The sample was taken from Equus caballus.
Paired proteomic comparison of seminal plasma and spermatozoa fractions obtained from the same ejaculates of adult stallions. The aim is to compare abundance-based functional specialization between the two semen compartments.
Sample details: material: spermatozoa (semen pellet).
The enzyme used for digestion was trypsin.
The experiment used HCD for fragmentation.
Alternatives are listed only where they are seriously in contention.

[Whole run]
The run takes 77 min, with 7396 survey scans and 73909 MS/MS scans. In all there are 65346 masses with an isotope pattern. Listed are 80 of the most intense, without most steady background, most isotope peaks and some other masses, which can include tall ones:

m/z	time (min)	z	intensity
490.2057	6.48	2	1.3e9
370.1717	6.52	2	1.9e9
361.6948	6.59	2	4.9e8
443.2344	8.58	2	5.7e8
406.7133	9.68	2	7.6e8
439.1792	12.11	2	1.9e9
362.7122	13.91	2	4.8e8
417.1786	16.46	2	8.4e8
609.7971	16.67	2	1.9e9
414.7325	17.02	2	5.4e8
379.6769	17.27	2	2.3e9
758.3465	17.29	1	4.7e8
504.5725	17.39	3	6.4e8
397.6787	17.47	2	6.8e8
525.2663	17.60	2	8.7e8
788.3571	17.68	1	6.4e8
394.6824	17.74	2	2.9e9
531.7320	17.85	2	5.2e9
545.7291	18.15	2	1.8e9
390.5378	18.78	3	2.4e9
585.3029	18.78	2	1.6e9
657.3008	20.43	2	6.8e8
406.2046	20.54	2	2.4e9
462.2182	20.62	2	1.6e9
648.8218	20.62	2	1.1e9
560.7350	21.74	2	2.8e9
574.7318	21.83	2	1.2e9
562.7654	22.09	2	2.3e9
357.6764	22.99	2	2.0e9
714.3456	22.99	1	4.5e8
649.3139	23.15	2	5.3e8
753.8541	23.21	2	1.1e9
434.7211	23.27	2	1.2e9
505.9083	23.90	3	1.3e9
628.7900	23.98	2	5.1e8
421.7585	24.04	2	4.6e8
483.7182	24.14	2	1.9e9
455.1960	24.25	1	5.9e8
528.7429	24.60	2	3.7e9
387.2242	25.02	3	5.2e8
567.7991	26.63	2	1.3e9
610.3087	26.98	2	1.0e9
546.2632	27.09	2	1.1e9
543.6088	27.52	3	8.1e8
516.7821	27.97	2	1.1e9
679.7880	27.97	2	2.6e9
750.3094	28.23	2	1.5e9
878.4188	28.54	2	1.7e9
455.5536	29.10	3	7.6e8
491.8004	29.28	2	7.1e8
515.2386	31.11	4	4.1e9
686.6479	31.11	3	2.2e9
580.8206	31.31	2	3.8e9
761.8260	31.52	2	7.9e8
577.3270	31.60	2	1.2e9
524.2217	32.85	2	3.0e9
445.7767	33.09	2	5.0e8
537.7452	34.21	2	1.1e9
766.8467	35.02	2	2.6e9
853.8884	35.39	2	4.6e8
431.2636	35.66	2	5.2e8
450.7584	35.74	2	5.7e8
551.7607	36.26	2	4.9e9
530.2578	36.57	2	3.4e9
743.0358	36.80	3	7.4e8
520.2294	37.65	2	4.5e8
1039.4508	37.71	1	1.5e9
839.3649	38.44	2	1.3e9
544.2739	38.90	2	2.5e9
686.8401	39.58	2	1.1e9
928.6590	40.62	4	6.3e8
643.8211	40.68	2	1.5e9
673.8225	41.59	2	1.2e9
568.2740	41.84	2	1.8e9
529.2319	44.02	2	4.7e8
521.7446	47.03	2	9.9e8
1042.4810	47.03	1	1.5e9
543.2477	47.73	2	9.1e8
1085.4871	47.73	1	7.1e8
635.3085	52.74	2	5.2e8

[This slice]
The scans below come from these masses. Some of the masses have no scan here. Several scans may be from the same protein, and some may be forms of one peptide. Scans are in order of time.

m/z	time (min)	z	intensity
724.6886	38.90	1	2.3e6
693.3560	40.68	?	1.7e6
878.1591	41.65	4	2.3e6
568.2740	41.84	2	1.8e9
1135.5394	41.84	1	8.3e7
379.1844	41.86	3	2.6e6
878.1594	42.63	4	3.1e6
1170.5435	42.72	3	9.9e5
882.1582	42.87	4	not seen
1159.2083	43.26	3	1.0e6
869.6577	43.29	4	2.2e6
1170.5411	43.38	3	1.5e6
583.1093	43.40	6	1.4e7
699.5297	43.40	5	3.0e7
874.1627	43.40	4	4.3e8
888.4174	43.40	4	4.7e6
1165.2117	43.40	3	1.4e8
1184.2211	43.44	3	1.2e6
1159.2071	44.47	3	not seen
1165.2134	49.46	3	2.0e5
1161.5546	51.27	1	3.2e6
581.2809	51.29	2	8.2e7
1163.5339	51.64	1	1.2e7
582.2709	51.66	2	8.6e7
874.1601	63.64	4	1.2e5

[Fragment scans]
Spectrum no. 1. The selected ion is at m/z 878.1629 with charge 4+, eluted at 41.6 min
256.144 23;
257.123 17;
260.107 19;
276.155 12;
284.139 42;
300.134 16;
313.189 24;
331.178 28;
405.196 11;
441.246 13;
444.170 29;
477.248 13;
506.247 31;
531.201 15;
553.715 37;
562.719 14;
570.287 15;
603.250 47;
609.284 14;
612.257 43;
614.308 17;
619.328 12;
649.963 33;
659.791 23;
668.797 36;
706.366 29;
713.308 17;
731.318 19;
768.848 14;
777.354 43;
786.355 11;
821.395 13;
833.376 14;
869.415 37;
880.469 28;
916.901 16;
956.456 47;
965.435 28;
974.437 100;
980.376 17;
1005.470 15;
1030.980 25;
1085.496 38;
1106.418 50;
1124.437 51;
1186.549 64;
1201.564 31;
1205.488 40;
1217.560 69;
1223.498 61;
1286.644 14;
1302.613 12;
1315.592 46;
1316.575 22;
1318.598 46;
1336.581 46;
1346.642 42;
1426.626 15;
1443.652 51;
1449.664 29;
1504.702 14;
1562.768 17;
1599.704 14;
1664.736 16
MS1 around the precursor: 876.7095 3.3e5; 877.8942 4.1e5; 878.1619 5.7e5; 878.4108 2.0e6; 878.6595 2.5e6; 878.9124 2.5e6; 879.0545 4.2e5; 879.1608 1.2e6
Assigned peaks: 256.144 = int. PW-CO, 284.139 = int. PW, 331.178 = y2-H2O, 444.170 = int. PWC(cam), 477.248 = y4, 531.201 = int. PWC(cam)S, 553.715 = b10-H2O 2+, 562.719 = b10 2+, 603.250 = b11-H2O 2+, 609.284 = y10 2+, 612.257 = b11 2+, 614.308 = y5, 649.963 = y16 3+, 659.791 = b12-H2O 2+, 668.797 = b12 2+, 731.318 = int. PWC(cam)SVT, 821.395 = b15-H2O 2+, 916.901 = y15-H2O 2+, 965.435 = y16-H2O 2+, 974.437 = y16 2+, 980.376 = b8, 1005.470 = y8, 1030.980 = y17 2+, 1106.418 = b10-H2O, 1124.437 = b10, 1186.549 = b21-H2O 2+, 1205.488 = b11-H2O, 1217.560 = y10, 1223.498 = b11, 1318.598 = y11, 1336.581 = b12, 1449.664 = b13, 1504.702 = y13, 1562.768 = b14, 1664.736 = y14
Potential peptides:
* TYHTC(cam)TTDGSVLLIPWC(cam)SVTPDYDLHGAW(ox)K, probability 0.40
Source protein: Fibronectin type-II domain-containing protein (LOC100070087, A0A3Q2HNU3), if the peptide is right

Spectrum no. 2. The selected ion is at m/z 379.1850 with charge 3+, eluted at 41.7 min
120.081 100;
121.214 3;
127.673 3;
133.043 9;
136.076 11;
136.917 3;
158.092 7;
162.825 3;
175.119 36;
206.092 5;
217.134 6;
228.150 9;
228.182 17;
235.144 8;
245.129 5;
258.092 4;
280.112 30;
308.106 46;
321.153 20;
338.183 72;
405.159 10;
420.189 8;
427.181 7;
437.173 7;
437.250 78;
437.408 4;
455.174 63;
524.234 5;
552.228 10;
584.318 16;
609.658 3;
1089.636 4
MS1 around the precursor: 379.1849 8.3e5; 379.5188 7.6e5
Assigned peaks: 120.081 = imm F, 133.043 = a1, 136.076 = imm Y, 158.092 = y1-NH3, 175.119 = y1, 217.134 = int. FP-CO, 245.129 = int. FP, 280.112 = a2, 308.106 = b2, 321.153 = y2-NH3, 338.183 = y2, 427.181 = a3, 437.250 = y3, 455.174 = b3, 524.234 = a4, 552.228 = b4, 584.318 = y4
Potential peptides:
* C(cam)FFPFVYR, probability 0.99
Source protein: Fibronectin type-II domain-containing protein (LOC100070087, A0A3Q2HNU3)

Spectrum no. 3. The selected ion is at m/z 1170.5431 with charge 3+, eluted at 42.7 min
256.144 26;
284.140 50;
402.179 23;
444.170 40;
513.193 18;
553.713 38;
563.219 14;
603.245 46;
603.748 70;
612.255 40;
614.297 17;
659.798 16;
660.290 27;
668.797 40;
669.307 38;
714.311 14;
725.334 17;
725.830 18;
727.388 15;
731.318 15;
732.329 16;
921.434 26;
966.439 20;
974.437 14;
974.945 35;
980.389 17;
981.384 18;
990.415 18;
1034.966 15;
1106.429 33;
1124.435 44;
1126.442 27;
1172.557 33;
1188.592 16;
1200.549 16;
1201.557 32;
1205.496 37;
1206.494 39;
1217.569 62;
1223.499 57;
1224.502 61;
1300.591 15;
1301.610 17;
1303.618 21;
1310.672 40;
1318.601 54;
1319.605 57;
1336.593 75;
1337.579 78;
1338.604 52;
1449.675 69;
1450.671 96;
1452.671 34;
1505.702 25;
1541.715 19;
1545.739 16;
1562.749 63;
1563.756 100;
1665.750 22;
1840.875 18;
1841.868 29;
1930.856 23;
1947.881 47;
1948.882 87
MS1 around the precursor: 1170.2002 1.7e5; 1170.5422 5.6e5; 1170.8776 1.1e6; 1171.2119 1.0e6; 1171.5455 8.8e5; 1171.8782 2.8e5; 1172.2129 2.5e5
Assigned peaks: 402.179 = b3, 444.170 = int. PWC(cam), 553.713 = b10-H2O 2+, 603.245 = b11-H2O 2+, 612.255 = b11 2+, 614.297 = y5, 659.798 = y11 2+, 668.797 = b12 2+, 725.334 = b13 2+, 725.830 = b13 2+ M+1, 727.388 = y6, 731.318 = int. PWC(cam)SVT, 974.437 = y16 2+, 980.389 = b8, 981.384 = b8 M+1, 1106.429 = b10-H2O, 1124.435 = b10, 1200.549 = y10-NH3, 1205.496 = b11-H2O, 1206.494 = b11-H2O M+1, 1217.569 = y10, 1223.499 = b11, 1224.502 = b11 M+1, 1300.591 = y11-H2O, 1318.601 = y11, 1319.605 = y11 M+1, 1336.593 = b12, 1449.675 = b13, 1450.671 = b13 M+1, 1545.739 = y27-H2O 2+, 1562.749 = b14, 1563.756 = b14 M+1, 1930.856 = y16-NH3, 1947.881 = y16, 1948.882 = y16 M+1
Potential peptides:
* TYHTC(cam)TTDGSVLLIPWC(cam)SVTPDYDLHGAW(ox)K, probability 0.25
* TYHTC(cam)TTDGSVLLIPWC(cam)SVTPDYDLH(ox)GAWK, probability 0.15
Source protein: Fibronectin type-II domain-containing protein (LOC100070087, A0A3Q2HNU3), if the peptide is right

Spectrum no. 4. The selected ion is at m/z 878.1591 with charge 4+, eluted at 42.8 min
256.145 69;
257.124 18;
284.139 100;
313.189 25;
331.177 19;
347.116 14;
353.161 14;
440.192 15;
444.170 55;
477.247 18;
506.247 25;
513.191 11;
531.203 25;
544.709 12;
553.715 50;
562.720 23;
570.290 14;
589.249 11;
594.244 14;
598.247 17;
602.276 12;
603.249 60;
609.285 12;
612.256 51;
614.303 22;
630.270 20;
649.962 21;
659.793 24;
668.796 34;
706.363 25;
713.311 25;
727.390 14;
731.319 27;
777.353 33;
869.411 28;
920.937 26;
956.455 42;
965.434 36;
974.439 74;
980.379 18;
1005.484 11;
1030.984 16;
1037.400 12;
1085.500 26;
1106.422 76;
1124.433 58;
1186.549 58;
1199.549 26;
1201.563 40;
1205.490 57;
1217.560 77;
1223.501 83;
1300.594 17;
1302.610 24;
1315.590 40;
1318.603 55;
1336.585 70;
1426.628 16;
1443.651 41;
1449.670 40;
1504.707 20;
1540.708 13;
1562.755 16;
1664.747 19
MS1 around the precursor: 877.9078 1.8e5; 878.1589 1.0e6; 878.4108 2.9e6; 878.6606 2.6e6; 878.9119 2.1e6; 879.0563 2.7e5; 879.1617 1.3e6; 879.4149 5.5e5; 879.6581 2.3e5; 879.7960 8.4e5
Assigned peaks: 256.145 = int. PW-CO, 284.139 = int. PW, 331.177 = y2-H2O, 347.116 = int. WC(cam), 444.170 = int. PWC(cam), 477.247 = y4, 531.203 = int. PWC(cam)S, 553.715 = b10-H2O 2+, 562.720 = b10 2+, 603.249 = b11-H2O 2+, 609.285 = y10 2+, 612.256 = b11 2+, 614.303 = y5, 630.270 = int. PWC(cam)SV, 649.962 = y16 3+, 659.793 = b12-H2O 2+, 668.796 = b12 2+, 727.390 = y6, 731.319 = int. PWC(cam)SVT, 965.434 = y16-H2O 2+, 974.439 = y16 2+, 980.379 = b8, 1005.484 = y8, 1030.984 = y17 2+, 1037.400 = b9, 1106.422 = b10-H2O, 1124.433 = b10, 1186.549 = b21-H2O 2+, 1199.549 = y10-H2O, 1205.490 = b11-H2O, 1217.560 = y10, 1223.501 = b11, 1300.594 = y11-H2O, 1318.603 = y11, 1336.585 = b12, 1449.670 = b13, 1504.707 = y13, 1562.755 = b14, 1664.747 = y14
Potential peptides:
* TYHTC(cam)TTDGSVLLIPWC(cam)SVTPDYDLHGAW(ox)K, probability 0.75
Source protein: Fibronectin type-II domain-containing protein (LOC100070087, A0A3Q2HNU3), if the peptide is right

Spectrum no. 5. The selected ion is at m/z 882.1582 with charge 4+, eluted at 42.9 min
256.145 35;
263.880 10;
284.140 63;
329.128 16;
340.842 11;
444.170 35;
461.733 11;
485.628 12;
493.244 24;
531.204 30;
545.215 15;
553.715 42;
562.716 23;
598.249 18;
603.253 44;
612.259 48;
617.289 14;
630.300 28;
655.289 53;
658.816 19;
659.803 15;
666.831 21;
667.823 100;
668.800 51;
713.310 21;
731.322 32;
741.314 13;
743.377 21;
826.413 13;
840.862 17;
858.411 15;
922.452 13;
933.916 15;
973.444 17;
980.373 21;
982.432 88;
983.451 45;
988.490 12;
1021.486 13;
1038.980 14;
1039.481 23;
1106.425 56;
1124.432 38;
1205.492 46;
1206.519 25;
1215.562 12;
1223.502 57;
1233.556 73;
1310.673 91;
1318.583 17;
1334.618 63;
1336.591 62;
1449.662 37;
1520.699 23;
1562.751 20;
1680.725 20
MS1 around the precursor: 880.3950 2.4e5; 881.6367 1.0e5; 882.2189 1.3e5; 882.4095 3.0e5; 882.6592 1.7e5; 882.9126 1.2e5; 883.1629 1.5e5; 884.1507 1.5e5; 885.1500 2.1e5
Assigned peaks: 256.145 = int. PW-CO, 284.140 = int. PW, 444.170 = int. PWC(cam), 493.244 = y4, 531.204 = int. PWC(cam)S, 553.715 = b10-H2O 2+, 562.716 = b10 2+, 603.253 = b11-H2O 2+, 612.259 = b11 2+, 617.289 = y10 2+, 630.300 = y5, 655.289 = y16 3+, 659.803 = b12-H2O 2+, 668.800 = b12 2+, 731.322 = int. PWC(cam)SVT, 743.377 = y6, 840.862 = y14 2+, 858.411 = y7, 933.916 = y15 2+, 973.444 = y16-H2O 2+, 980.373 = b8, 982.432 = y16 2+, 1021.486 = y8, 1038.980 = y17 2+, 1039.481 = y17 2+ M+1, 1106.425 = b10-H2O, 1124.432 = b10, 1205.492 = b11-H2O, 1215.562 = y10-H2O, 1223.502 = b11, 1233.556 = y10, 1318.583 = b12-H2O, 1334.618 = y11, 1336.591 = b12, 1449.662 = b13, 1520.699 = y13, 1562.751 = b14, 1680.725 = y14
Potential peptides:
* TYHTC(cam)TTDGSVLLIPWC(cam)SVTPDYDLHGAW(diox)K, probability 0.85
Source protein: Fibronectin type-II domain-containing protein (LOC100070087, A0A3Q2HNU3)

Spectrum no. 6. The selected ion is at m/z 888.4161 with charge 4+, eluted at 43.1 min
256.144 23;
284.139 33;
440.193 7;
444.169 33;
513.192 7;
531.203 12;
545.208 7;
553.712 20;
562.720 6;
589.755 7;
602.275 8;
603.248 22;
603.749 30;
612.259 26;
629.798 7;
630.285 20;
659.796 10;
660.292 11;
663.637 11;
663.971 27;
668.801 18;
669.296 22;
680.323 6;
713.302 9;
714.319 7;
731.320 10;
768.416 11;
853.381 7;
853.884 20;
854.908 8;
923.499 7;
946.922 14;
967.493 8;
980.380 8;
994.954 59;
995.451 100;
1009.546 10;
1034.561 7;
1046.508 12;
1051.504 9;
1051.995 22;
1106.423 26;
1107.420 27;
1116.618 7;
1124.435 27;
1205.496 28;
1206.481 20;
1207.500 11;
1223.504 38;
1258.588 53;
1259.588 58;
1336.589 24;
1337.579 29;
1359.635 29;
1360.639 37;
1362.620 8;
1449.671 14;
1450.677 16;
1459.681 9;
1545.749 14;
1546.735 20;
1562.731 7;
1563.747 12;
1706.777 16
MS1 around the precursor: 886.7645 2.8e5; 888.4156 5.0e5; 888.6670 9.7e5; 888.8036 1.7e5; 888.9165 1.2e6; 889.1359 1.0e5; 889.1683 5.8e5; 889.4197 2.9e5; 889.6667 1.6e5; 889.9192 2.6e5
Assigned peaks: 444.169 = int. PWC(cam), 531.203 = int. PWC(cam)S, 553.712 = b10-H2O 2+, 562.720 = b10 2+, 603.248 = b11-H2O 2+, 603.749 = b11-H2O 2+ M+1, 612.259 = b11 2+, 629.798 = y10 2+, 659.796 = b12-H2O 2+, 660.292 = b12-H2O 2+ M+1, 663.637 = y16 3+, 668.801 = b12 2+, 680.323 = y11 2+, 731.320 = int. PWC(cam)SVT, 768.416 = y6, 853.381 = y14 2+, 980.380 = b8, 994.954 = y16 2+, 995.451 = y16 2+ M+1, 1046.508 = y8, 1051.504 = y17 2+, 1106.423 = b10-H2O, 1107.420 = b10-H2O M+1, 1124.435 = b10, 1205.496 = b11-H2O, 1223.504 = b11, 1258.588 = y10, 1259.588 = y10 M+1, 1336.589 = b12, 1359.635 = y11, 1360.639 = y11 M+1, 1449.671 = b13, 1450.677 = b13 M+1, 1545.749 = y13
Potential peptides:
* TYHTC(cam)TTDGSVLLIPWC(cam)SVTPDYDLH(cam)GAWK, probability 0.30
* TYHTC(cam)TTDGSVLLIPWC(cam)SVTPDYDLHGAWK(cam), probability 0.05
Source protein: Fibronectin type-II domain-containing protein (LOC100070087, A0A3Q2HNU3), if the peptide is right

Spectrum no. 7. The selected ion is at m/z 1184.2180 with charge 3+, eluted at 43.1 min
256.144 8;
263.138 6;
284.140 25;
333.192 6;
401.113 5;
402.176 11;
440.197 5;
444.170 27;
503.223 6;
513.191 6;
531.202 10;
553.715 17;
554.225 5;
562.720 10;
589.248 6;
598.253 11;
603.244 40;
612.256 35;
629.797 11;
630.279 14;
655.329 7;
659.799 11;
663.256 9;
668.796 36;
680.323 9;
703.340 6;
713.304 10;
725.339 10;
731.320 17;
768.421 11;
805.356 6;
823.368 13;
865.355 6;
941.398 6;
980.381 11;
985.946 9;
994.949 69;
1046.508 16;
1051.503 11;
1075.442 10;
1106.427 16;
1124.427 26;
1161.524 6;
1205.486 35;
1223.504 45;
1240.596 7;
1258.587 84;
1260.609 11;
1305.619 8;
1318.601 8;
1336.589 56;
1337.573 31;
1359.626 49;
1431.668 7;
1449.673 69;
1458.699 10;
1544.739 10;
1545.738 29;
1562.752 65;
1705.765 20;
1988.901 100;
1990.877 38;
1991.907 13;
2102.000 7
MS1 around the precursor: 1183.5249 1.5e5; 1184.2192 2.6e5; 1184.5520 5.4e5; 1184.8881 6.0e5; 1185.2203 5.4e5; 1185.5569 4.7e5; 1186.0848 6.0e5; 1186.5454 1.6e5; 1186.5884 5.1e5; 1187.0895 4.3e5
Relative to scan 5, this peptide measures about 25.03 Da heavier. Shared peaks include that scan's b10, b10 2+, b11, b11 2+, b12, b12 2+, b13 and b14. Shifted by that mass, divided by the ion's charge: scan 5's y5 to 655.329, y6 to 768.421, y8 to 1046.508, y10 to 1258.587, y10 2+ to 629.797.
Assigned peaks: 256.144 = int. PW-CO, 284.140 = int. PW, 333.192 = y2, 402.176 = b3, 444.170 = int. PWC(cam), 503.223 = b4, 531.202 = int. PWC(cam)S, 553.715 = b10-H2O 2+, 562.720 = b10 2+, 603.244 = b11-H2O 2+, 612.256 = b11 2+, 629.797 = y10 2+, 655.329 = y5, 659.799 = b12-H2O 2+, 663.256 = b5, 668.796 = b12 2+, 680.323 = y11 2+, 725.339 = b13 2+, 731.320 = int. PWC(cam)SVT, 768.421 = y6, 865.355 = b7, 980.381 = b8, 985.946 = y16-H2O 2+, 994.949 = y16 2+, 1046.508 = y8, 1051.503 = y17 2+, 1106.427 = b10-H2O, 1124.427 = b10, 1161.524 = y9, 1205.486 = b11-H2O, 1223.504 = b11, 1258.587 = y10, 1336.589 = b12, 1359.626 = y11, 1431.668 = b13-H2O, 1449.673 = b13, 1458.699 = y12, 1544.739 = b14-H2O, 1545.738 = y13, 1562.752 = b14, 1705.765 = y14, 1988.901 = y16, 2102.000 = y17
Potential peptides:
* TYHTC(cam)TTDGSVLLIPWC(cam)SVTPDYDLH(cam)GAWK, probability 0.70
Source protein: Fibronectin type-II domain-containing protein (LOC100070087, A0A3Q2HNU3), if the peptide is right

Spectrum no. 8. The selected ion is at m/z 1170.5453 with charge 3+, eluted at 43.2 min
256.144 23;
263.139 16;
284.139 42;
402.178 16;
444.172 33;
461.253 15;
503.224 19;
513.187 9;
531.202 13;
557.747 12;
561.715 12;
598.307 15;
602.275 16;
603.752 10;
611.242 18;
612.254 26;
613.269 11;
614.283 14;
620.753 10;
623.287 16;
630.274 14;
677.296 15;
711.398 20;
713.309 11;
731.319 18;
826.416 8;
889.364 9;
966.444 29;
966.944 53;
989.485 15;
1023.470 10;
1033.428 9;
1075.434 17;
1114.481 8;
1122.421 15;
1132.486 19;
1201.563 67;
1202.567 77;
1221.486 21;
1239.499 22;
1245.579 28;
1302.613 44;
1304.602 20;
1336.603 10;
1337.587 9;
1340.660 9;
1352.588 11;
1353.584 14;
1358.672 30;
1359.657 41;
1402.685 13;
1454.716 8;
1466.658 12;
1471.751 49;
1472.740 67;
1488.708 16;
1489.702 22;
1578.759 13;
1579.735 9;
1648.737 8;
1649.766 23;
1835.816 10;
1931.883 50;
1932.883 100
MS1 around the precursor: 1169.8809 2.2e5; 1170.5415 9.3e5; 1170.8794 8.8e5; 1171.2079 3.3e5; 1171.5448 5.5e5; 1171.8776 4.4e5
Assigned peaks: none made
Potential peptides: no reliable match

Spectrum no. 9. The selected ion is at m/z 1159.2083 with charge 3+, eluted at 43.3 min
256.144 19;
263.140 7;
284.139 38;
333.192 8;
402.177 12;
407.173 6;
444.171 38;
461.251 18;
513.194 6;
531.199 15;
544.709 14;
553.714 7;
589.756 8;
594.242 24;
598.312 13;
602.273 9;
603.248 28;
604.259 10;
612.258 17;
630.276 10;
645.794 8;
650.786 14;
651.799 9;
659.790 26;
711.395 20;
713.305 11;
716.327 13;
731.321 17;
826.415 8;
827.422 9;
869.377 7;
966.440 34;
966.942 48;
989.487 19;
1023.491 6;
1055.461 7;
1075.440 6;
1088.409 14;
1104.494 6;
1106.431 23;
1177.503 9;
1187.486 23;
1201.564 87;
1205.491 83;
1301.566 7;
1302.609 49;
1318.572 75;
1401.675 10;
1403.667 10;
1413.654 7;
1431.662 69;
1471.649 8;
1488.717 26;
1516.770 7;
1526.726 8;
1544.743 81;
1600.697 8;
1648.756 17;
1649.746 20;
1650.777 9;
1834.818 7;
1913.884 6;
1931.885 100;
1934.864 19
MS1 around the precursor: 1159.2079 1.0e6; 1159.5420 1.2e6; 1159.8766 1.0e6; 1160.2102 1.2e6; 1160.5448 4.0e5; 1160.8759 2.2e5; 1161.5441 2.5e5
Assigned peaks: 256.144 = int. PW-CO, 284.139 = int. PW, 333.192 = y2, 402.177 = b3, 444.171 = int. PWC(cam), 461.251 = y4, 531.199 = int. PWC(cam)S, 544.709 = b10-H2O 2+, 553.714 = b10 2+, 594.242 = b11-H2O 2+, 598.312 = y5, 603.248 = b11 2+, 604.259 = int. PDYDL, 650.786 = b12-H2O 2+, 659.790 = b12 2+, 711.395 = y6, 716.327 = b13 2+, 731.321 = int. PWC(cam)SVT, 826.415 = y7, 966.440 = y16 2+, 966.942 = y16 2+ M+1, 989.487 = y8, 1088.409 = b10-H2O, 1106.431 = b10, 1187.486 = b11-H2O, 1201.564 = y10, 1205.491 = b11, 1302.609 = y11, 1318.572 = b12, 1401.675 = y12, 1403.667 = a13, 1413.654 = b13-H2O, 1431.662 = b13, 1488.717 = y13, 1526.726 = b14-H2O, 1544.743 = b14, 1648.756 = y14, 1649.746 = y14 M+1, 1834.818 = y15, 1913.884 = y16-H2O, 1931.885 = y16
Potential peptides:
* TYHTC(cam)TTD(-h2o)GSVLLIPWC(cam)SVTPDYDLHGAWK, probability 0.20
* TYHTC(cam)TT(-h2o)DGSVLLIPWC(cam)SVTPDYDLHGAWK, probability 0.20
* TYHTC(cam)T(-h2o)TDGSVLLIPWC(cam)SVTPDYDLHGAWK, probability 0.15
* TYHT(-h2o)C(cam)TTDGSVLLIPWC(cam)SVTPDYDLHGAWK, probability 0.15
Source protein: Fibronectin type-II domain-containing protein (LOC100070087, A0A3Q2HNU3), if the peptide is right

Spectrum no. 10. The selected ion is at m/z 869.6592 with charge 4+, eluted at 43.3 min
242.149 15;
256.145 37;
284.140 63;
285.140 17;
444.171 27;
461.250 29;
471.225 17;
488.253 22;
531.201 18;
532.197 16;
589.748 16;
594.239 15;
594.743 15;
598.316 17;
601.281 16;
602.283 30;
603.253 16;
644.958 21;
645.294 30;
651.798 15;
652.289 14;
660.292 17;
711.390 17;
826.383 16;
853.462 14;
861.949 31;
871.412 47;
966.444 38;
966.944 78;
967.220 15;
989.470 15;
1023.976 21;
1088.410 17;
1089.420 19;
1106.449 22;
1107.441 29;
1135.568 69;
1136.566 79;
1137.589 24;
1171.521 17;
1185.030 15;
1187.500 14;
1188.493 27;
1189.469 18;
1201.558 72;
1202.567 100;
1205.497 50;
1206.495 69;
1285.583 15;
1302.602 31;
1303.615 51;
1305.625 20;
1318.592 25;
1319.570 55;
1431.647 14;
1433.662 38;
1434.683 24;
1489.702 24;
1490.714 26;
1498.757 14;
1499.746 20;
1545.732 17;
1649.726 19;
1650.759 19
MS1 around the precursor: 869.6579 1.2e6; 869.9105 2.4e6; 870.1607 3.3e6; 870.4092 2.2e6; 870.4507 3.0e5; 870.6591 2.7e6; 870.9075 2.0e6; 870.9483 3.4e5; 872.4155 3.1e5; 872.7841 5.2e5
Assigned peaks: 444.171 = int. PWC(cam), 461.250 = y4, 531.201 = int. PWC(cam)S, 594.239 = b11-H2O 2+, 594.743 = b11-H2O 2+ M+1, 598.316 = y5, 601.281 = y10 2+, 603.253 = b11 2+, 651.798 = y11 2+, 711.390 = y6, 966.444 = y16 2+, 966.944 = y16 2+ M+1, 989.470 = y8, 1088.410 = b10-H2O, 1089.420 = b10-H2O M+1, 1187.500 = b11-H2O, 1201.558 = y10, 1202.567 = y10 M+1, 1205.497 = b11, 1206.495 = b11 M+1, 1285.583 = y11-NH3, 1302.602 = y11, 1318.592 = b12, 1431.647 = b13
Potential peptides:
* TYHTC(cam)TTD(-h2o)GSVLLIPWC(cam)SVTPDYDLHGAWK, probability 0.10
* TYHTC(cam)TT(-h2o)DGSVLLIPWC(cam)SVTPDYDLHGAWK, probability 0.05
* T(-h2o)YHTC(cam)TTDGSVLLIPWC(cam)SVTPDYDLHGAWK, probability 0.05
* TYHTC(cam)T(-h2o)TDGSVLLIPWC(cam)SVTPDYDLHGAWK, probability 0.05
Source protein: Fibronectin type-II domain-containing protein (LOC100070087, A0A3Q2HNU3), if the peptide is right

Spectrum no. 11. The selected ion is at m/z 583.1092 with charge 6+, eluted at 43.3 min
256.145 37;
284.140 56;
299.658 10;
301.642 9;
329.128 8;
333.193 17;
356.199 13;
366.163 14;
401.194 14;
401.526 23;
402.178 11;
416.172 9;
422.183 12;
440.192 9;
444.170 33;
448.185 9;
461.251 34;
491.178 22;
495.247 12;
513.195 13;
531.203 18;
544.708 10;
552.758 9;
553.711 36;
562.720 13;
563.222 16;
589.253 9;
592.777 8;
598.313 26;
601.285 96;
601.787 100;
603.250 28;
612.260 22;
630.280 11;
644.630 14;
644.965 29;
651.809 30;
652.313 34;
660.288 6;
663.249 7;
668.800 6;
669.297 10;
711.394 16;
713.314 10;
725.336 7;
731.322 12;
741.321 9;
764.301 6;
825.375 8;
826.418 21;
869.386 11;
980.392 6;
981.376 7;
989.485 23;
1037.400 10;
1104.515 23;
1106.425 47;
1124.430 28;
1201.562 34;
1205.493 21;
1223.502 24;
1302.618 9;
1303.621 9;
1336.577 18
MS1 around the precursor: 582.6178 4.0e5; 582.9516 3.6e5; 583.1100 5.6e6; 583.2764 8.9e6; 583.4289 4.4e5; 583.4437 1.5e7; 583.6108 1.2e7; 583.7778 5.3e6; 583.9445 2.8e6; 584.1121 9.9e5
Compared with scan 5, this peptide measures about 31.99 Da lighter. Recurring here: that scan's b10, b10 2+, b11, b11 2+, b12 and b12 2+. Moved by the same mass: scan 5's y4 to 461.251, y5 to 598.313, y6 to 711.394, y7 to 826.418, y8 to 989.485.
Assigned peaks: 256.145 = int. PW-CO, 284.140 = int. PW, 299.658 = y5 2+, 333.193 = y2, 356.199 = y6 2+, 401.194 = y10 3+, 402.178 = b3, 444.170 = int. PWC(cam), 448.185 = int. C(cam)SVT, 461.251 = y4, 491.178 = int. PDYD, 495.247 = y8 2+, 531.203 = int. PWC(cam)S, 552.758 = y9 2+, 553.711 = b10-H2O 2+, 562.720 = b10 2+, 563.222 = b10 2+ M+1, 592.777 = y10-NH3 2+, 598.313 = y5, 601.285 = y10 2+, 601.787 = y10 2+ M+1, 603.250 = b11-H2O 2+, 612.260 = b11 2+, 644.630 = y16 3+, 644.965 = y16 3+ M+1, 651.809 = y11 2+, 652.313 = y11 2+ M+1, 663.249 = b5, 668.800 = b12 2+, 669.297 = b12 2+ M+1, 711.394 = y6, 725.336 = b13 2+, 731.322 = int. PWC(cam)SVT, 741.321 = int. PDYDLH, 764.301 = b6, 826.418 = y7, 989.485 = y8, 1037.400 = b9, 1104.515 = y9, 1106.425 = b10-H2O, 1124.430 = b10, 1201.562 = y10, 1205.493 = b11-H2O, 1223.502 = b11, 1302.618 = y11, 1303.621 = y11 M+1, 1336.577 = b12
Potential peptides:
* TYHTC(cam)TTDGSVLLIPWC(cam)SVTPDYDLHGAWK, probability 0.99
Source protein: Fibronectin type-II domain-containing protein (LOC100070087, A0A3Q2HNU3)

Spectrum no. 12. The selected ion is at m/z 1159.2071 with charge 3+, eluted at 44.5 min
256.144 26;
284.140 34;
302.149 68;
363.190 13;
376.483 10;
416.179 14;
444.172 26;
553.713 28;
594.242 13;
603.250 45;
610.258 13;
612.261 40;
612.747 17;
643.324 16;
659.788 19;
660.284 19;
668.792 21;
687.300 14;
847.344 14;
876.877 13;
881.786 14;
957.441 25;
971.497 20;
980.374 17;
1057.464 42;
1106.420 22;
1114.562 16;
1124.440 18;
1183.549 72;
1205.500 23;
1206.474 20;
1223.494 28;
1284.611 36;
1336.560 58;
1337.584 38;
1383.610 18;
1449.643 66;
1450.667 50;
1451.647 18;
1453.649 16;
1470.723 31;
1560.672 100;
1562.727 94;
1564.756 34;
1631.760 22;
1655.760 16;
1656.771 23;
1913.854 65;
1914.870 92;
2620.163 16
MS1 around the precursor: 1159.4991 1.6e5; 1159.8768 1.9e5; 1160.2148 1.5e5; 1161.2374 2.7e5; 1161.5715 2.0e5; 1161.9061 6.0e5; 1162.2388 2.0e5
Assigned peaks: 256.144 = int. PW-CO, 284.140 = int. PW, 553.713 = b10-H2O 2+, 603.250 = b11-H2O 2+, 612.261 = b11 2+, 659.788 = b12-H2O 2+, 660.284 = b12-H2O 2+ M+1, 668.792 = b12 2+, 847.344 = b7-H2O, 957.441 = y16 2+, 980.374 = b8, 1106.420 = b10-H2O, 1124.440 = b10, 1183.549 = y10, 1205.500 = b11-H2O, 1223.494 = b11, 1284.611 = y11, 1336.560 = b12, 1449.643 = b13, 1453.649 = y13-NH3, 1470.723 = y13, 1562.727 = b14, 1913.854 = y16, 1914.870 = y16 M+1
Potential peptides:
* TYHTC(cam)TTDGSVLLIPWC(cam)SVTPD(-h2o)YDLHGAWK, probability 0.20
* TYHTC(cam)TTDGSVLLIPWC(cam)SVTPDYD(-h2o)LHGAWK, probability 0.20
Source protein: Fibronectin type-II domain-containing protein (LOC100070087, A0A3Q2HNU3), if the peptide is right

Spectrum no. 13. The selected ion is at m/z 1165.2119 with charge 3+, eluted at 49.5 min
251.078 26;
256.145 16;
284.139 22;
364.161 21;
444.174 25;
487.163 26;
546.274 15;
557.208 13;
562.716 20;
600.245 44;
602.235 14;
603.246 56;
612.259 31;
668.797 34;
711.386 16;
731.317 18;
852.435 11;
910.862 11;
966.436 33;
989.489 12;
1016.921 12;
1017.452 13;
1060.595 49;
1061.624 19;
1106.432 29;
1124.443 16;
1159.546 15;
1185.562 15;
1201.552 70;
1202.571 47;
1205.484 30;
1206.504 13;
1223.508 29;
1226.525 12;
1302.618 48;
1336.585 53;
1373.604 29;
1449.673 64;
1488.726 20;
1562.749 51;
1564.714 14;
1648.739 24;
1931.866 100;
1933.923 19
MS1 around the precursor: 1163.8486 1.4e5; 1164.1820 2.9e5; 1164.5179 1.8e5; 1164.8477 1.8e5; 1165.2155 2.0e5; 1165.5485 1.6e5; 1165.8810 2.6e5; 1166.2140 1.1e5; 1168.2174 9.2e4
The same neutral mass as scan 11, at another charge, but 6 min later. The peaks in common include that scan's b11, b11 2+, b12, b12 2+, y6, y8, y10 and y11.
Assigned peaks: 256.145 = int. PW-CO, 284.139 = int. PW, 444.174 = int. PWC(cam), 562.716 = b10 2+, 603.246 = b11-H2O 2+, 612.259 = b11 2+, 668.797 = b12 2+, 711.386 = y6, 731.317 = int. PWC(cam)SVT, 966.436 = y16 2+, 989.489 = y8, 1106.432 = b10-H2O, 1124.443 = b10, 1159.546 = prec-NH3 3+, 1201.552 = y10, 1205.484 = b11-H2O, 1223.508 = b11, 1302.618 = y11, 1336.585 = b12, 1449.673 = b13, 1488.726 = y13, 1562.749 = b14, 1648.739 = y14, 1931.866 = y16
Potential peptides:
* TYHTC(cam)TTDGSVLLIPWC(cam)SVTPDYDLHGAWK, probability 0.90
Source protein: Fibronectin type-II domain-containing protein (LOC100070087, A0A3Q2HNU3)

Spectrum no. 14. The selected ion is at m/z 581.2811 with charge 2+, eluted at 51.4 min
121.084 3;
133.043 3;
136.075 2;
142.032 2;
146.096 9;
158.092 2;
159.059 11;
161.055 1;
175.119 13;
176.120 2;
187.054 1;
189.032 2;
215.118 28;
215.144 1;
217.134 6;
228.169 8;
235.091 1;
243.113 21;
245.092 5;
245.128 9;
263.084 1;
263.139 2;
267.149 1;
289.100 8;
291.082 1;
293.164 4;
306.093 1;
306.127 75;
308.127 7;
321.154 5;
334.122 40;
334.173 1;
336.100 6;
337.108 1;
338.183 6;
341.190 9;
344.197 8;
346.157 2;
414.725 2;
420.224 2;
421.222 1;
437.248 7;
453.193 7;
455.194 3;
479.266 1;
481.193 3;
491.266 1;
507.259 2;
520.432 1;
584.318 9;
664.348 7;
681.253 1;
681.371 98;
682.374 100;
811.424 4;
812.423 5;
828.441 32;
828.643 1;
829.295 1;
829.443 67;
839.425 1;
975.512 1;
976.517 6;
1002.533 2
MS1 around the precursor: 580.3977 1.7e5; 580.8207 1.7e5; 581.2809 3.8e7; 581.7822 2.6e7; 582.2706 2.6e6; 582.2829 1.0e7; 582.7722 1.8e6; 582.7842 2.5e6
Against scan 2, the neutral mass is about 26.01 Da heavier. The peaks in common include that scan's y1, y2, y3 and y4. Shifted by that mass: scan 2's b2 to 334.122, b3 to 481.193.
Assigned peaks: 133.043 = imm C(cam), 136.075 = imm Y, 158.092 = y1-NH3, 159.059 = a1, 175.119 = y1, 187.054 = b1, 217.134 = int. FP-CO, 245.128 = int. FP, 263.139 = int. VY, 306.127 = a2, 321.154 = y2-NH3, 334.122 = b2, 338.183 = y2, 341.190 = y5 2+, 344.197 = int. PFV, 414.725 = y6 2+, 420.224 = y3-NH3, 437.248 = y3, 453.193 = a3, 481.193 = b3, 491.266 = int. FPFV, 507.259 = int. PFVY, 584.318 = y4, 664.348 = y5-NH3, 681.371 = y5, 828.441 = y6, 975.512 = y7
Potential peptides:
* (+26)-C(cam)FFPFVYR, probability 0.90
Source protein: Fibronectin type-II domain-containing protein (LOC100070087, A0A3Q2HNU3)

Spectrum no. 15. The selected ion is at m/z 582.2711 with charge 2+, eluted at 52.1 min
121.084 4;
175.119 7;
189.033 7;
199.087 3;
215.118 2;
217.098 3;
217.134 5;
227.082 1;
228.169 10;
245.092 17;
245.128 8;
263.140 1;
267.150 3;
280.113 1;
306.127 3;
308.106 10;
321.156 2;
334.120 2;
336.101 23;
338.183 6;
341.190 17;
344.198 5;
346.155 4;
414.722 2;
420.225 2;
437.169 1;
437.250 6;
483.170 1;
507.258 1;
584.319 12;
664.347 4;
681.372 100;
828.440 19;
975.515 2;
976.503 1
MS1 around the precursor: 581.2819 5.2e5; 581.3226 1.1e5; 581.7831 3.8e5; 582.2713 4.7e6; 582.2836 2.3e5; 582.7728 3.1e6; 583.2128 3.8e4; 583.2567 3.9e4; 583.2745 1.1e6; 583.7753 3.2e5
Against scan 2, this peptide measures about 27.99 Da heavier. Recurring here: that scan's y1, y2, y3 and y4. Moved by the same mass: that scan's b2 to 336.101, b3 to 483.170.
Assigned peaks: 175.119 = y1, 189.033 = b1, 217.134 = int. FP-CO, 245.128 = int. FP, 263.140 = int. VY, 308.106 = a2, 321.156 = y2-NH3, 336.101 = b2, 338.183 = y2, 341.190 = y5 2+, 344.198 = int. PFV, 414.722 = y6 2+, 420.225 = y3-NH3, 437.250 = y3, 483.170 = b3, 507.258 = int. PFVY, 584.319 = y4, 664.347 = y5-NH3, 681.372 = y5, 828.440 = y6, 975.515 = y7
Potential peptides:
* (fo)-C(cam)FFPFVYR, probability 0.90
Source protein: Fibronectin type-II domain-containing protein (LOC100070087, A0A3Q2HNU3)

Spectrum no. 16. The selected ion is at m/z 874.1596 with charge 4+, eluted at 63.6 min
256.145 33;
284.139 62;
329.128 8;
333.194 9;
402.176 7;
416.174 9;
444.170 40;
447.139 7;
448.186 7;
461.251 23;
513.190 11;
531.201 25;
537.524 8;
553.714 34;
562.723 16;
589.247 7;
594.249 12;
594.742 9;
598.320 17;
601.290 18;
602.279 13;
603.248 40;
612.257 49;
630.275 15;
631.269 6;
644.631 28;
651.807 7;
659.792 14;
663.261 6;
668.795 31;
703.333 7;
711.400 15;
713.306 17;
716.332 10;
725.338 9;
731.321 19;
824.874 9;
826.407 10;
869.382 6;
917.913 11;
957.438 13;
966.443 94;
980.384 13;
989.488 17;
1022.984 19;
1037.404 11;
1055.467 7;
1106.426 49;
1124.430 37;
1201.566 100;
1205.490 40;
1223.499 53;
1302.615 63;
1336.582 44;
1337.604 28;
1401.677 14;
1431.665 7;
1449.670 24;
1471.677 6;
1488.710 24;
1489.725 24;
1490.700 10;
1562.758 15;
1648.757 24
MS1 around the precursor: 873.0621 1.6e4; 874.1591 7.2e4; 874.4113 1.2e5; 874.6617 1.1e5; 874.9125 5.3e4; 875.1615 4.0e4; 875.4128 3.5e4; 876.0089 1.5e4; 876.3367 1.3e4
Same neutral mass as scan 11, at another charge, but 20 min later. The peaks in common include scan 11's y6, y7, y8, y10, y10 2+, y11, y11 2+ and y16 3+.
Assigned peaks: 256.145 = int. PW-CO, 284.139 = int. PW, 333.194 = y2, 402.176 = b3, 444.170 = int. PWC(cam), 448.186 = int. C(cam)SVT, 461.251 = y4, 531.201 = int. PWC(cam)S, 553.714 = b10-H2O 2+, 562.723 = b10 2+, 598.320 = y5, 601.290 = y10 2+, 603.248 = b11-H2O 2+, 612.257 = b11 2+, 630.275 = int. PWC(cam)SV, 644.631 = y16 3+, 651.807 = y11 2+, 659.792 = b12-H2O 2+, 663.261 = b5, 668.795 = b12 2+, 711.400 = y6, 716.332 = b13-H2O 2+, 725.338 = b13 2+, 731.321 = int. PWC(cam)SVT, 824.874 = y14 2+, 826.407 = y7, 917.913 = y15 2+, 957.438 = y16-H2O 2+, 966.443 = y16 2+, 980.384 = b8, 989.488 = y8, 1022.984 = y17 2+, 1037.404 = b9, 1106.426 = b10-H2O, 1124.430 = b10, 1201.566 = y10, 1205.490 = b11-H2O, 1223.499 = b11, 1302.615 = y11, 1336.582 = b12, 1401.677 = y12, 1431.665 = b13-H2O, 1449.670 = b13, 1471.677 = y13-NH3, 1488.710 = y13, 1489.725 = y13 M+1, 1562.758 = b14, 1648.757 = y14
Potential peptides:
* TYHTC(cam)TTDGSVLLIPWC(cam)SVTPDYDLHGAWK, probability 0.99
Source protein: Fibronectin type-II domain-containing protein (LOC100070087, A0A3Q2HNU3)

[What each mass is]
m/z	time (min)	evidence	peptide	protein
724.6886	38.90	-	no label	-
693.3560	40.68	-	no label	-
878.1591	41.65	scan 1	TYHTC(cam)TTDGSVLLIPWC(cam)SVTPDYDLHGAW(ox)K (only a guess)	Fibronectin type-II domain-containing protein (A0A3Q2HNU3), if the peptide is right
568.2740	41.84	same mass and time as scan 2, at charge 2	C(cam)FFPFVYR	Fibronectin type-II domain-containing protein (A0A3Q2HNU3)
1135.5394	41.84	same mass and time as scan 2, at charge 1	C(cam)FFPFVYR	Fibronectin type-II domain-containing protein (A0A3Q2HNU3)
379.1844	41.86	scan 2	C(cam)FFPFVYR	Fibronectin type-II domain-containing protein (A0A3Q2HNU3)
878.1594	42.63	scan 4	TYHTC(cam)TTDGSVLLIPWC(cam)SVTPDYDLHGAW(ox)K (uncertain)	Fibronectin type-II domain-containing protein (A0A3Q2HNU3), if the peptide is right
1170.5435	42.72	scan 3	TYHTC(cam)TTDGSVLLIPWC(cam)SVTPDYDLHGAW(ox)K (only a guess)	Fibronectin type-II domain-containing protein (A0A3Q2HNU3), if the peptide is right
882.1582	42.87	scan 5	TYHTC(cam)TTDGSVLLIPWC(cam)SVTPDYDLHGAW(diox)K	Fibronectin type-II domain-containing protein (A0A3Q2HNU3)
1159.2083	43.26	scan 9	TYHTC(cam)TTD(-h2o)GSVLLIPWC(cam)SVTPDYDLHGAWK (only a guess)	Fibronectin type-II domain-containing protein (A0A3Q2HNU3), if the peptide is right
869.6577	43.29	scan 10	TYHTC(cam)TTD(-h2o)GSVLLIPWC(cam)SVTPDYDLHGAWK (only a guess)	Fibronectin type-II domain-containing protein (A0A3Q2HNU3), if the peptide is right
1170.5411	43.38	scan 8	no label	-
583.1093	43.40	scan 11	TYHTC(cam)TTDGSVLLIPWC(cam)SVTPDYDLHGAWK	Fibronectin type-II domain-containing protein (A0A3Q2HNU3)
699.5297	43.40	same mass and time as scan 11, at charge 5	TYHTC(cam)TTDGSVLLIPWC(cam)SVTPDYDLHGAWK	Fibronectin type-II domain-containing protein (A0A3Q2HNU3)
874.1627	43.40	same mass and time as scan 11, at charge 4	TYHTC(cam)TTDGSVLLIPWC(cam)SVTPDYDLHGAWK	Fibronectin type-II domain-containing protein (A0A3Q2HNU3)
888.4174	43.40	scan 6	TYHTC(cam)TTDGSVLLIPWC(cam)SVTPDYDLH(cam)GAWK (only a guess)	Fibronectin type-II domain-containing protein (A0A3Q2HNU3), if the peptide is right
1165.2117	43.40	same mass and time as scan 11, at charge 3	TYHTC(cam)TTDGSVLLIPWC(cam)SVTPDYDLHGAWK	Fibronectin type-II domain-containing protein (A0A3Q2HNU3)
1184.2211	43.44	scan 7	TYHTC(cam)TTDGSVLLIPWC(cam)SVTPDYDLH(cam)GAWK (uncertain)	Fibronectin type-II domain-containing protein (A0A3Q2HNU3), if the peptide is right
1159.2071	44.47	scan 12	TYHTC(cam)TTDGSVLLIPWC(cam)SVTPD(-h2o)YDLHGAWK (only a guess)	Fibronectin type-II domain-containing protein (A0A3Q2HNU3), if the peptide is right
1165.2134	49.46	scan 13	TYHTC(cam)TTDGSVLLIPWC(cam)SVTPDYDLHGAWK	Fibronectin type-II domain-containing protein (A0A3Q2HNU3)
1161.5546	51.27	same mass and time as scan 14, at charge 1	(+26)-C(cam)FFPFVYR	Fibronectin type-II domain-containing protein (A0A3Q2HNU3)
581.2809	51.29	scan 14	(+26)-C(cam)FFPFVYR	Fibronectin type-II domain-containing protein (A0A3Q2HNU3)
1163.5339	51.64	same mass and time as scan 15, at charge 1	(fo)-C(cam)FFPFVYR	Fibronectin type-II domain-containing protein (A0A3Q2HNU3)
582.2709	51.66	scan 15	(fo)-C(cam)FFPFVYR	Fibronectin type-II domain-containing protein (A0A3Q2HNU3)
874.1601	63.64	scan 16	TYHTC(cam)TTDGSVLLIPWC(cam)SVTPDYDLHGAWK	Fibronectin type-II domain-containing protein (A0A3Q2HNU3)

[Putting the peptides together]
- Scans 2, 5, 11, 13, 14, 15 and 16: 2 peptides of Fibronectin type-II domain-containing protein (LOC100070087, A0A3Q2HNU3). These scans cover residues 89-96 and 99-128 of its 131 residues. Scans 1, 3, 4, 6, 7, 9, 10 and 12 may belong here too.